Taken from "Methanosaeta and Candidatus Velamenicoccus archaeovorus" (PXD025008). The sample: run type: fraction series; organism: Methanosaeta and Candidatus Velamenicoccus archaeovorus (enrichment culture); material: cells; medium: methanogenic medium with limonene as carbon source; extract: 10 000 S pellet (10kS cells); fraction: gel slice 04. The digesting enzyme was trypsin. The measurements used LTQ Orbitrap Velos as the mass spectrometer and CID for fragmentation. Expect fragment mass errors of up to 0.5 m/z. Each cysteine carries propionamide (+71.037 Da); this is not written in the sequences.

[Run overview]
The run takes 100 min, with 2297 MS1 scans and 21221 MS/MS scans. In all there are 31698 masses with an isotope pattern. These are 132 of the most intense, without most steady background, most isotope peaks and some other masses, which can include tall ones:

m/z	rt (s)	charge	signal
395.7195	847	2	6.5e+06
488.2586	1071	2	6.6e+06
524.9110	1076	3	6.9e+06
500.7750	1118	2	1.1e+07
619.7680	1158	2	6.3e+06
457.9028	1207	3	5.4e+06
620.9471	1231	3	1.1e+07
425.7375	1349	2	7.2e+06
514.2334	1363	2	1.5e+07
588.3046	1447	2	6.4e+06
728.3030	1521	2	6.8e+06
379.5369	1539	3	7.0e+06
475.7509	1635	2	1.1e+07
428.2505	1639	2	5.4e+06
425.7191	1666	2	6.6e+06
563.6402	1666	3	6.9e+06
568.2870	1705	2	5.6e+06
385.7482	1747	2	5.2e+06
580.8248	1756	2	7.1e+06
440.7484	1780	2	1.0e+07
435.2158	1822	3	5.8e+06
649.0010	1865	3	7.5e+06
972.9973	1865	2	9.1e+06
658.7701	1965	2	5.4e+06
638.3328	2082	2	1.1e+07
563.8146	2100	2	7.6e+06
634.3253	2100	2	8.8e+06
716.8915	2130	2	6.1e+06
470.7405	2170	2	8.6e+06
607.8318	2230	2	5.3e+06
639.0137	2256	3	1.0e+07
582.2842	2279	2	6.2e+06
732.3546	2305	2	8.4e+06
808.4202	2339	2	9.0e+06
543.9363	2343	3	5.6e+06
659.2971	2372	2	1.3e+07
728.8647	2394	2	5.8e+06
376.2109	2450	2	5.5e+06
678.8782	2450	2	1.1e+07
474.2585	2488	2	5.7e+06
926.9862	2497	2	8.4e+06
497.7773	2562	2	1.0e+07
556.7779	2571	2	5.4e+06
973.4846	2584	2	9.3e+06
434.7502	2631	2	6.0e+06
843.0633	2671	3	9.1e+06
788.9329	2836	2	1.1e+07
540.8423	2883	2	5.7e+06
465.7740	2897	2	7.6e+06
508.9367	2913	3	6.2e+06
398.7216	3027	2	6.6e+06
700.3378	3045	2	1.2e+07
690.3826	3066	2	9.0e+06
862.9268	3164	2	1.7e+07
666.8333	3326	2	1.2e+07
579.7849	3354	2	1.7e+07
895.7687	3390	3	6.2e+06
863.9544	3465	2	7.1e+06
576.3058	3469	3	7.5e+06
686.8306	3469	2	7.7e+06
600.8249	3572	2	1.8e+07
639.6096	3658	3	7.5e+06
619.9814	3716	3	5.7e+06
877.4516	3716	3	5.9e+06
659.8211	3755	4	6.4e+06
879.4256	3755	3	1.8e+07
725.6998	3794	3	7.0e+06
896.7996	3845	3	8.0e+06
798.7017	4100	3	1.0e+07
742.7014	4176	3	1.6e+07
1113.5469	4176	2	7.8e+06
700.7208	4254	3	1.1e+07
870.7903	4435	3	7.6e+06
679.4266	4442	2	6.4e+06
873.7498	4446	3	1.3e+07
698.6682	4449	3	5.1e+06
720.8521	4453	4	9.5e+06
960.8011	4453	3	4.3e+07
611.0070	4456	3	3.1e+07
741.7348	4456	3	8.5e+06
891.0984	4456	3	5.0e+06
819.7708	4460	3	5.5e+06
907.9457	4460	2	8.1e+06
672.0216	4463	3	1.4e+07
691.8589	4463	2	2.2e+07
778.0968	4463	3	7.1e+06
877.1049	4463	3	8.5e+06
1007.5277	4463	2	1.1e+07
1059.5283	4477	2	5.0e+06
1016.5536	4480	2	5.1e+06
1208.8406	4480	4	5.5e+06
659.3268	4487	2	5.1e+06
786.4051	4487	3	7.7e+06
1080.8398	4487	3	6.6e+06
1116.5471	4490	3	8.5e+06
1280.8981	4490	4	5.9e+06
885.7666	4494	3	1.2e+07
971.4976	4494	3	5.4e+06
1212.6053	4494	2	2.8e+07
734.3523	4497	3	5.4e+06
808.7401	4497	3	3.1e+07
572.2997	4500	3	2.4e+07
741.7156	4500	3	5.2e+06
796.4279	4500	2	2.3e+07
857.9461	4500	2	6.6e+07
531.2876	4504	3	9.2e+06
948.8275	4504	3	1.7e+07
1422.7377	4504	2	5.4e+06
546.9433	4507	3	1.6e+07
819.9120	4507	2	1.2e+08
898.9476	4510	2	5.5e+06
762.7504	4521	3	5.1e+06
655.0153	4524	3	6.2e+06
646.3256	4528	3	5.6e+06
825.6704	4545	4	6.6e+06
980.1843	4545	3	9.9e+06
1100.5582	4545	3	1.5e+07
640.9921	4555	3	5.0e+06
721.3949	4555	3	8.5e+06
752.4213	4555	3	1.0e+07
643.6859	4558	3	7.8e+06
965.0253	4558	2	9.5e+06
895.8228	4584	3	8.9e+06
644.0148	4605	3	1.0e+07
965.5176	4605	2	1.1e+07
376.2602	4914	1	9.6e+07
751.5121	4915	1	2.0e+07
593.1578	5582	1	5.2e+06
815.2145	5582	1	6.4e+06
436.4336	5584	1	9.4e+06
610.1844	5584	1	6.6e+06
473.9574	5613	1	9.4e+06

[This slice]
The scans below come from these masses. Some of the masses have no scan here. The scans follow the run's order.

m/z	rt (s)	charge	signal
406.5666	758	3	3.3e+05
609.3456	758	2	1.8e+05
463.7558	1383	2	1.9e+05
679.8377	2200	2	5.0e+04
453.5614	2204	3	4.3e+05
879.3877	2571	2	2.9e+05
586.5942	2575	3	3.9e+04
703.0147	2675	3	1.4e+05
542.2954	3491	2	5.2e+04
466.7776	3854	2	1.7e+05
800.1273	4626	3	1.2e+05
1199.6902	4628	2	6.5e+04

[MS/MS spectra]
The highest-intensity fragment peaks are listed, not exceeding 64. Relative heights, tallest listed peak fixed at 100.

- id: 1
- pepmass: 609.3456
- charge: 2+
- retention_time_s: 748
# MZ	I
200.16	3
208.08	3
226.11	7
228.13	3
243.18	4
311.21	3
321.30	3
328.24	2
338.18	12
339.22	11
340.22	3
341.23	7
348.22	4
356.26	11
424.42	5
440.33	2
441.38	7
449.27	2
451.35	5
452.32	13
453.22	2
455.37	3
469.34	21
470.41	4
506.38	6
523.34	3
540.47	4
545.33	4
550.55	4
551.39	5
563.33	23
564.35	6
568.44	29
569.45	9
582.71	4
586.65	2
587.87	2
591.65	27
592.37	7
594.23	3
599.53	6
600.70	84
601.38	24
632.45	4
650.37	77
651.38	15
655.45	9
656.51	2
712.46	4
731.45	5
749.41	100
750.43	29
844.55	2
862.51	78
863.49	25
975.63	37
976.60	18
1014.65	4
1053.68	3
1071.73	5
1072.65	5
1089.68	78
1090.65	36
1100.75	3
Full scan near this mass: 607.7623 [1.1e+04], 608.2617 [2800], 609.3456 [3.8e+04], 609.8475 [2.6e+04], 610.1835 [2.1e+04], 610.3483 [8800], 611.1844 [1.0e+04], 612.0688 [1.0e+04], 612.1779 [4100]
Proposed sequence: KNIIVSGGTGSGK, 0.99
Ion assignments:
m/z 226.11: b2-NH3
m/z 243.18: b2
m/z 328.24: a3
m/z 338.18: b3-H2O
m/z 348.22: y4
m/z 356.26: b3
m/z 441.38: a4
m/z 449.27: y5
m/z 451.35: b4-H2O
m/z 452.32: b4-NH3
m/z 453.22: b4-NH3 13C
m/z 469.34: b4
m/z 470.41: b4 13C
m/z 506.38: y6
m/z 540.47: a5
m/z 550.55: b5-H2O
m/z 551.39: b5-NH3
m/z 563.33: y7
m/z 564.35: y7 13C
m/z 568.44: b5
m/z 569.45: b5 13C
m/z 600.70: precursor-H2O++
m/z 650.37: y8
m/z 651.38: y8 13C
m/z 655.45: b6
m/z 656.51: b6 13C
m/z 712.46: b7
m/z 731.45: y9-H2O
m/z 749.41: y9
m/z 750.43: y9 13C
m/z 844.55: y10-H2O
m/z 862.51: y10
m/z 863.49: y10 13C
m/z 975.63: y11
m/z 976.60: y11 13C
m/z 1014.65: b11
m/z 1053.68: b12-H2O
m/z 1072.65: y12-NH3
m/z 1089.68: y12
m/z 1090.65: y12 13C

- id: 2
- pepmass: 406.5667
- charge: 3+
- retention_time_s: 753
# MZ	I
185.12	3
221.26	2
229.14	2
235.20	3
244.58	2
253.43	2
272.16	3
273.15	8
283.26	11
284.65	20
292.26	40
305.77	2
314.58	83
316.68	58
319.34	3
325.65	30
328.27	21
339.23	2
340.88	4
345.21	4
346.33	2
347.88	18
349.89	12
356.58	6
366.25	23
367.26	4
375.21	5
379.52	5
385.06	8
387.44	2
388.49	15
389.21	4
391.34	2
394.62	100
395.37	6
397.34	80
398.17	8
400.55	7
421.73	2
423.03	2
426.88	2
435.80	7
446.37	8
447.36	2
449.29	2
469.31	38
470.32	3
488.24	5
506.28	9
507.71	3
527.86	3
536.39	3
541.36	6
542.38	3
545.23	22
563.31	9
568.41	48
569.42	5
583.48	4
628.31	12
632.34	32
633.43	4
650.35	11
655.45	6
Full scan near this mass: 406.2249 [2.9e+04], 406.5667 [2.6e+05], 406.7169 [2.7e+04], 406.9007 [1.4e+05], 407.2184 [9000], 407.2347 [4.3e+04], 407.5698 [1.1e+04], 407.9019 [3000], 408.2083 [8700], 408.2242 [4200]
The same neutral mass as scan 1, at another charge and at about the same time. The peaks in common include scan 1's b4, b5, b6, y5, y6, y7 and y8.
Proposed sequence: KNIIVSGGTGSGK, 0.99
Ion assignments:
m/z 284.65: b5++
m/z 325.65: y8++
m/z 328.27: a3 or b6++
m/z 347.88: b7-H2O++
m/z 366.25: y9-H2O++
m/z 375.21: y9++
m/z 385.06: b8++
m/z 435.80: b9++
m/z 449.29: y5
m/z 469.31: b4
m/z 470.32: b4 13C
m/z 506.28: y6
m/z 545.23: y12++
m/z 563.31: y7
m/z 568.41: b5
m/z 569.42: b5 13C
m/z 650.35: y8
m/z 655.45: b6

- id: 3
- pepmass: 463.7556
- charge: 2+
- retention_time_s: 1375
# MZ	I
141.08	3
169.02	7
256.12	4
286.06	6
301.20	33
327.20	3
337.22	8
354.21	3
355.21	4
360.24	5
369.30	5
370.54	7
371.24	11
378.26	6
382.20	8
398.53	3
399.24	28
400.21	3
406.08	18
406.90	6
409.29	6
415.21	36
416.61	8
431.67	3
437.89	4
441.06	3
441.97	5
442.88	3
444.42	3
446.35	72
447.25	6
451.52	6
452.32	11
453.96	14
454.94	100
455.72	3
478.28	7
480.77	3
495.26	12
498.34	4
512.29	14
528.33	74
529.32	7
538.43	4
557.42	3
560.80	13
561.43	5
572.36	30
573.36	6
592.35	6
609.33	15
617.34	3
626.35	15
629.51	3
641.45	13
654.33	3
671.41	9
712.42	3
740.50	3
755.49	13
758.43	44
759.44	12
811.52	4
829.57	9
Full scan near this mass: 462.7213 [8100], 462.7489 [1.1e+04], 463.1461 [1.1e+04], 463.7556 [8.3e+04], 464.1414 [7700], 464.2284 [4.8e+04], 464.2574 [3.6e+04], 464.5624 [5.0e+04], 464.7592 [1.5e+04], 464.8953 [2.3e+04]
Proposed sequence: GNNLLNPGK, 0.99
Ion assignments:
m/z 286.06: b3
m/z 301.20: y3
m/z 371.24: a4
m/z 378.26: y7++
m/z 382.20: b4-NH3
m/z 399.24: b4
m/z 400.21: b4 13C
m/z 415.21: y4
m/z 454.94: precursor-H2O++
m/z 495.26: b5-NH3
m/z 512.29: b5
m/z 528.33: y5
m/z 529.32: y5 13C
m/z 609.33: b6-NH3
m/z 626.35: b6
m/z 641.45: y6
m/z 755.49: y7

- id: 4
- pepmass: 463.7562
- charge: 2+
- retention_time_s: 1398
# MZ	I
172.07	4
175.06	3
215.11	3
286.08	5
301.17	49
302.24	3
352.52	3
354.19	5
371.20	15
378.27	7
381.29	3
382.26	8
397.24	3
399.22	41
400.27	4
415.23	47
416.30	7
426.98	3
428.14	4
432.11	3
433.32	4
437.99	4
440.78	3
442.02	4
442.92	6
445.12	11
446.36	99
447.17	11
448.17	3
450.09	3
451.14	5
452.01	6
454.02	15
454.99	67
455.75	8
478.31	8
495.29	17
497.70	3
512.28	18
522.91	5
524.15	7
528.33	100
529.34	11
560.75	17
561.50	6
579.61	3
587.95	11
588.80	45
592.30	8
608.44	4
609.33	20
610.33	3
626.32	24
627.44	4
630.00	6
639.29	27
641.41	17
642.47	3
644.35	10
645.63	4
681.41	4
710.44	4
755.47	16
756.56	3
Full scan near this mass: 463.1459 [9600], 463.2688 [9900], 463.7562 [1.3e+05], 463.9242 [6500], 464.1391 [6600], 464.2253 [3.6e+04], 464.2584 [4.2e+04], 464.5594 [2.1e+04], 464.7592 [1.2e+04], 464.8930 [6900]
The same precursor as scan 3 and at about the same time. Shared peaks include scan 3's b4, b5, b6, y3, y4, y5, y6 and y7.
Proposed sequence: GNNLLNPGK, 0.99
Ion assignments:
m/z 172.07: b2
m/z 286.08: b3
m/z 301.17: y3
m/z 371.20: a4
m/z 381.29: b4-H2O
m/z 382.26: b4-NH3
m/z 397.24: y4-H2O
m/z 399.22: b4
m/z 400.27: b4 13C
m/z 415.23: y4
m/z 416.30: y4 13C
m/z 454.99: precursor-H2O++
m/z 495.29: b5-NH3
m/z 512.28: b5
m/z 528.33: y5
m/z 529.34: y5 13C
m/z 609.33: b6-NH3
m/z 610.33: b6-NH3 13C
m/z 626.32: b6
m/z 627.44: b6 13C
m/z 641.41: y6
m/z 642.47: y6 13C
m/z 755.47: y7
m/z 756.56: y7 13C

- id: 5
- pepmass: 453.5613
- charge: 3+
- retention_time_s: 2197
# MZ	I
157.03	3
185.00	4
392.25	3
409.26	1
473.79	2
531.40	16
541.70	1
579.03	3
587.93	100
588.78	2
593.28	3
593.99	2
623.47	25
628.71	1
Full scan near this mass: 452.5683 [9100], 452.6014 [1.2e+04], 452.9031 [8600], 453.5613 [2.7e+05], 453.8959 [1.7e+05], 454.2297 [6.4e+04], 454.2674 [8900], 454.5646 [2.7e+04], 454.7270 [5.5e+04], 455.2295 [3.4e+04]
Proposed sequence: LAIDEDHLYNR, 0.99
Ion assignments:
m/z 185.00: b2
m/z 392.25: y9+++
m/z 473.79: y7++
m/z 531.40: y8++
m/z 587.93: y9++
m/z 593.28: b10++
m/z 623.47: y10++

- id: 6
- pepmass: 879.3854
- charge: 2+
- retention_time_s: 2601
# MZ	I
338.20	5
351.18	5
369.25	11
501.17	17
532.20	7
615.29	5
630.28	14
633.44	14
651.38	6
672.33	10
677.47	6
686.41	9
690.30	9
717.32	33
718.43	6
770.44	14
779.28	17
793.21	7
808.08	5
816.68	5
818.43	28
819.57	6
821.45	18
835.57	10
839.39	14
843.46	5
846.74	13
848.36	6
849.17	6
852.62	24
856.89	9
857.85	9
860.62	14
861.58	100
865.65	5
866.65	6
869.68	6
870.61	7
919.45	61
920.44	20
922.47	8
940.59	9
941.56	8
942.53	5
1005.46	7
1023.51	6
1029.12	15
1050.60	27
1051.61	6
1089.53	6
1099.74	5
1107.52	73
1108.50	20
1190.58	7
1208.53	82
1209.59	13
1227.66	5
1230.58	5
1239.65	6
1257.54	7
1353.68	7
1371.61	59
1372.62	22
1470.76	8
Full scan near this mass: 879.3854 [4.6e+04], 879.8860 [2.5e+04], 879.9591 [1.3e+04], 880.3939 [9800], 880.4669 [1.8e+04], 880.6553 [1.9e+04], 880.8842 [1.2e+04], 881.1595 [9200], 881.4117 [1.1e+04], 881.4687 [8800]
Proposed sequence: EASVYTGMTTSEYYR, 0.99
Ion assignments:
m/z 338.20: y2
m/z 369.25: b4-H2O
m/z 501.17: y3
m/z 532.20: b5-H2O
m/z 630.28: y4
m/z 633.44: b6-H2O
m/z 651.38: b6
m/z 686.41: y11++
m/z 690.30: b7-H2O
m/z 717.32: y5
m/z 718.43: y5 13C
m/z 770.44: y13-H2O++
m/z 779.28: y13++
m/z 818.43: y6
m/z 819.57: y6 13C
m/z 821.45: b8-H2O
m/z 839.39: b8
m/z 870.61: precursor-H2O++
m/z 919.45: y7
m/z 920.44: y7 13C
m/z 922.47: b9-H2O
m/z 1023.51: b10-H2O
m/z 1050.60: y8
m/z 1051.61: y8 13C
m/z 1089.53: y9-H2O
m/z 1107.52: y9
m/z 1108.50: y9 13C
m/z 1190.58: y10-H2O
m/z 1208.53: y10
m/z 1209.59: y10 13C
m/z 1239.65: b12-H2O
m/z 1257.54: b12
m/z 1353.68: y11-H2O
m/z 1371.61: y11
m/z 1372.62: y11 13C
m/z 1470.76: y12

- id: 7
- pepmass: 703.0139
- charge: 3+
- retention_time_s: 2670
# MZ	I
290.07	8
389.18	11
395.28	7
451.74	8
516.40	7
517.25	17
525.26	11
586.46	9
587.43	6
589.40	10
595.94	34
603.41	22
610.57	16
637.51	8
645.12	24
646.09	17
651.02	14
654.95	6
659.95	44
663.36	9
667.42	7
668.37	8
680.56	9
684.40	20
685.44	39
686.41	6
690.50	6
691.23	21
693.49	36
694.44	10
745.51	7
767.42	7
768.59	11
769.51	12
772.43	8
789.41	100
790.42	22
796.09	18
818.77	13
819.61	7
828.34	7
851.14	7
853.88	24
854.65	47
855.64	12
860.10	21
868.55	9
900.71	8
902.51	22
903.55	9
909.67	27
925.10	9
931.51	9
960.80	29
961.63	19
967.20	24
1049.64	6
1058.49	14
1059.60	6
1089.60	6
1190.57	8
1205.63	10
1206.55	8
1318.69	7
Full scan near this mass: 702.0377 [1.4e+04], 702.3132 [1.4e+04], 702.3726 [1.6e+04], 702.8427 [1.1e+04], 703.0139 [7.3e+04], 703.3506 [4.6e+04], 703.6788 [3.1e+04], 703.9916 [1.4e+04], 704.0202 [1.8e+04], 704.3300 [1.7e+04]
Proposed sequence: VKIEDAGDTEFLSGQQVDR, 0.99
Ion assignments:
m/z 290.07: y2
m/z 389.18: y3
m/z 395.28: y7++
m/z 451.74: y8++
m/z 516.40: y9-H2O++
m/z 517.25: y4
m/z 525.26: y9++
m/z 603.41: b11++
m/z 651.02: b12-H2O++
m/z 659.95: b12++
m/z 684.40: y6-H2O
m/z 772.43: y7-NH3
m/z 789.41: y7
m/z 790.42: y7 13C
m/z 796.09: b15++
m/z 828.34: b8
m/z 851.14: b16-H2O++
m/z 860.10: b16++
m/z 902.51: y8
m/z 903.55: y8 13C
m/z 909.67: b17++
m/z 931.51: y17-H2O++
m/z 967.20: b18++
m/z 1049.64: y9
m/z 1058.49: b10
m/z 1059.60: b10 13C
m/z 1205.63: b11
m/z 1206.55: b11 13C
m/z 1318.69: b12

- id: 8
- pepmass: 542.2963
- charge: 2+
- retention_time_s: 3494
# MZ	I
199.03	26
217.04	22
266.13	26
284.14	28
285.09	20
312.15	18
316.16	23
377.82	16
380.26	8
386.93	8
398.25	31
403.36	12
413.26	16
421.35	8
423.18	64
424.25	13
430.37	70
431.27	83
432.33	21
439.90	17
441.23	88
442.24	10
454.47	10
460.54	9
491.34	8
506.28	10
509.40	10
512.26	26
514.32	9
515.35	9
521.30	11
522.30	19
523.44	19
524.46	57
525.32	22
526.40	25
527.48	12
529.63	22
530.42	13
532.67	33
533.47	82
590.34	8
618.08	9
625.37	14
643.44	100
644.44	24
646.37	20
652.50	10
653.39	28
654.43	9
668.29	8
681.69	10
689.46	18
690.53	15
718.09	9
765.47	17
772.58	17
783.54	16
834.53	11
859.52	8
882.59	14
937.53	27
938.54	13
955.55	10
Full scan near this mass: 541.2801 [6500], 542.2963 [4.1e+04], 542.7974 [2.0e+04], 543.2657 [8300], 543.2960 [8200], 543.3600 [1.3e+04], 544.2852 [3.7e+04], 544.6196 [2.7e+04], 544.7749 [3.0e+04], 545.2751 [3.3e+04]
Proposed sequence: (-17.03)-QLSEVLFHK, 0.99
Ion assignments:
m/z 284.14: y2 or a3
m/z 312.15: b3
m/z 386.93: y6++
m/z 413.26: y3-H2O or a4
m/z 423.18: b4-H2O
m/z 430.37: y7++
m/z 431.27: y3
m/z 432.33: y3 13C
m/z 441.23: b4
m/z 442.24: b4 13C
m/z 522.30: b5-H2O
m/z 533.47: precursor-H2O++
m/z 625.37: a6 or y5-H2O
m/z 643.44: y5
m/z 644.44: y5 13C
m/z 653.39: b6
m/z 654.43: b6 13C
m/z 772.58: y6
m/z 859.52: y7
m/z 937.53: b8
m/z 938.54: b8 13C
m/z 955.55: y8-NH3

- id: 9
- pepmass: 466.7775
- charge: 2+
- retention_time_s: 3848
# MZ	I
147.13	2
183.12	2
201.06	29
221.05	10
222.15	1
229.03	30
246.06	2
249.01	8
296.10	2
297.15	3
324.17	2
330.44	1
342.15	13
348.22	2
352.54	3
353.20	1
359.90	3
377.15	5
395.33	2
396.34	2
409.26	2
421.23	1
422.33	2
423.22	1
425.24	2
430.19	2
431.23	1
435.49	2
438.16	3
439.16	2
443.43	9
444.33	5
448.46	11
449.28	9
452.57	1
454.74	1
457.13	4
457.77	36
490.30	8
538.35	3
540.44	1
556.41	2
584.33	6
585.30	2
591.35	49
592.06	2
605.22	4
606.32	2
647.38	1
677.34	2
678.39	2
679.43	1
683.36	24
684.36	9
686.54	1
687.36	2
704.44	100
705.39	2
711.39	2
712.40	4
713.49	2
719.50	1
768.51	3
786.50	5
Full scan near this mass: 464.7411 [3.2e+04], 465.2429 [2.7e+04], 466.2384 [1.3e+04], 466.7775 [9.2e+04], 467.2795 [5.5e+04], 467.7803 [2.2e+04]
Proposed sequence: DLLTLMVK, 0.99
Ion assignments:
m/z 201.06: a2
m/z 229.03: b2
m/z 246.06: y2
m/z 324.17: b3-H2O
m/z 342.15: b3
m/z 377.15: y3
m/z 409.26: y7++
m/z 443.43: b4
m/z 457.77: precursor-H2O++
m/z 490.30: y4
m/z 538.35: b5-H2O
m/z 591.35: y5
m/z 704.44: y6
m/z 705.39: y6 13C
m/z 768.51: b7-H2O
m/z 786.50: b7

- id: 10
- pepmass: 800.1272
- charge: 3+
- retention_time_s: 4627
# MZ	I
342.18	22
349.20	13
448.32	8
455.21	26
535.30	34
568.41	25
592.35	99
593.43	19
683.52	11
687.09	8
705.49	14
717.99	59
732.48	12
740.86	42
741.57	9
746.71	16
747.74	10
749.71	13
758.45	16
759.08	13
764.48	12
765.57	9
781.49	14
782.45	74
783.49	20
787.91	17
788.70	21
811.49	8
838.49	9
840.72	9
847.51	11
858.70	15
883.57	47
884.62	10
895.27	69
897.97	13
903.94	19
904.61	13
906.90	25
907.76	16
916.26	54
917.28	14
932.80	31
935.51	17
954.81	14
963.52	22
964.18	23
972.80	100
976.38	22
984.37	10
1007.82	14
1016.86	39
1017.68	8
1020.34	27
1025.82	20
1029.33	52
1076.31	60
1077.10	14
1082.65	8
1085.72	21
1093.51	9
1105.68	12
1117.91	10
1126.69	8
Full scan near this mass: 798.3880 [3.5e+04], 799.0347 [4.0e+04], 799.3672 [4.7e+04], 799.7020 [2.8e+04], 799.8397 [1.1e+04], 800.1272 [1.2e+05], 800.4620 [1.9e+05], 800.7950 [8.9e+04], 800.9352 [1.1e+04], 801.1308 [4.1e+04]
Proposed sequence: DLLLLDVTPLSLGIETLGSVTTK, 0.99
Ion assignments:
m/z 342.18: b3
m/z 349.20: y3
m/z 448.32: y4
m/z 455.21: b4
m/z 535.30: y5
m/z 568.41: b5
m/z 592.35: y6
m/z 593.43: y6 13C
m/z 705.49: y7
m/z 732.48: b14++
m/z 758.45: y15++
m/z 764.48: b7-H2O
m/z 782.45: b7
m/z 783.49: b7 13C
m/z 838.49: b16-H2O++
m/z 847.51: b16++
m/z 858.70: y17++
m/z 883.57: b8
m/z 884.62: b8 13C
m/z 895.27: b17-H2O++
m/z 903.94: b17++
m/z 916.26: y18++
m/z 932.80: b18++
m/z 935.51: y9
m/z 972.80: y19++
m/z 1016.86: b20-H2O++
m/z 1025.82: b20++
m/z 1029.33: y20++
m/z 1076.31: b21++
m/z 1085.72: y21++
m/z 1105.68: y11
m/z 1126.69: b22++

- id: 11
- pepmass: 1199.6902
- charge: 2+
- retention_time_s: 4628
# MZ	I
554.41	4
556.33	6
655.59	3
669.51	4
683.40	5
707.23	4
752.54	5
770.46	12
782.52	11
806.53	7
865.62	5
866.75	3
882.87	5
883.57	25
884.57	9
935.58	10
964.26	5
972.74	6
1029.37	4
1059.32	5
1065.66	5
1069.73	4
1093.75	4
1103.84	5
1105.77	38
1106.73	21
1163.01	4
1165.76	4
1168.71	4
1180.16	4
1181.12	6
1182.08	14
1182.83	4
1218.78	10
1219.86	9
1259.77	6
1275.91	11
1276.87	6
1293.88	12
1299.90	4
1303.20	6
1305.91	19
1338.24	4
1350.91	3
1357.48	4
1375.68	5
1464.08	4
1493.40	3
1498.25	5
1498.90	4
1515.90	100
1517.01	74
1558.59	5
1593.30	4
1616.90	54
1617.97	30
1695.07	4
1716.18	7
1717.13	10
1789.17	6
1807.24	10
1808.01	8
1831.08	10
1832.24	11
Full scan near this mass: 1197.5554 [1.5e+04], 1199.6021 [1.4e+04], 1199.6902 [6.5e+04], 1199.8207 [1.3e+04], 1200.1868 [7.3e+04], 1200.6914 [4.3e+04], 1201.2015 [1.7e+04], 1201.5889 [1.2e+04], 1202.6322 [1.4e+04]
The same neutral mass as scan 10, in a different charge state and at about the same time. Recurring here: that scan's b7, b8, y9, y11, y19++ and y20++.
Proposed sequence: DLLLLDVTPLSLGIETLGSVTTK, 0.99
Ion assignments:
m/z 655.59: a6
m/z 683.40: b6
m/z 782.52: b7
m/z 806.53: y8
m/z 865.62: b8-H2O
m/z 866.75: b8-H2O 13C
m/z 883.57: b8
m/z 884.57: b8 13C
m/z 935.58: y9
m/z 972.74: y19++
m/z 1029.37: y20++
m/z 1065.66: a10
m/z 1093.75: b10
m/z 1105.77: y11
m/z 1106.73: y11 13C
m/z 1218.78: y12
m/z 1219.86: y12 13C
m/z 1275.91: b12-H2O
m/z 1276.87: b12-H2O 13C
m/z 1293.88: b12
m/z 1305.91: y13
m/z 1350.91: b13
m/z 1464.08: b14
m/z 1498.90: y15-NH3
m/z 1515.90: y15
m/z 1517.01: y15 13C
m/z 1616.90: y16
m/z 1617.97: y16 13C
m/z 1716.18: y17
m/z 1789.17: b17-H2O
m/z 1807.24: b17
m/z 1831.08: y18
m/z 1832.24: y18 13C

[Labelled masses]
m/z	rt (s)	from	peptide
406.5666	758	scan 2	KNIIVSGGTGSGK
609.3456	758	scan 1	KNIIVSGGTGSGK
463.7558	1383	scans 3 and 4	GNNLLNPGK
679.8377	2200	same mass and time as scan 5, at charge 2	LAIDEDHLYNR
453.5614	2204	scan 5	LAIDEDHLYNR
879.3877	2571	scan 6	EASVYTGMTTSEYYR
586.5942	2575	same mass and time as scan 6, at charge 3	EASVYTGMTTSEYYR
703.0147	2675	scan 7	VKIEDAGDTEFLSGQQVDR
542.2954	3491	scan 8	(-17.03)-QLSEVLFHK
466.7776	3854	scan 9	DLLTLMVK
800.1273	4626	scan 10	DLLLLDVTPLSLGIETLGSVTTK
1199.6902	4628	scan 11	DLLLLDVTPLSLGIETLGSVTTK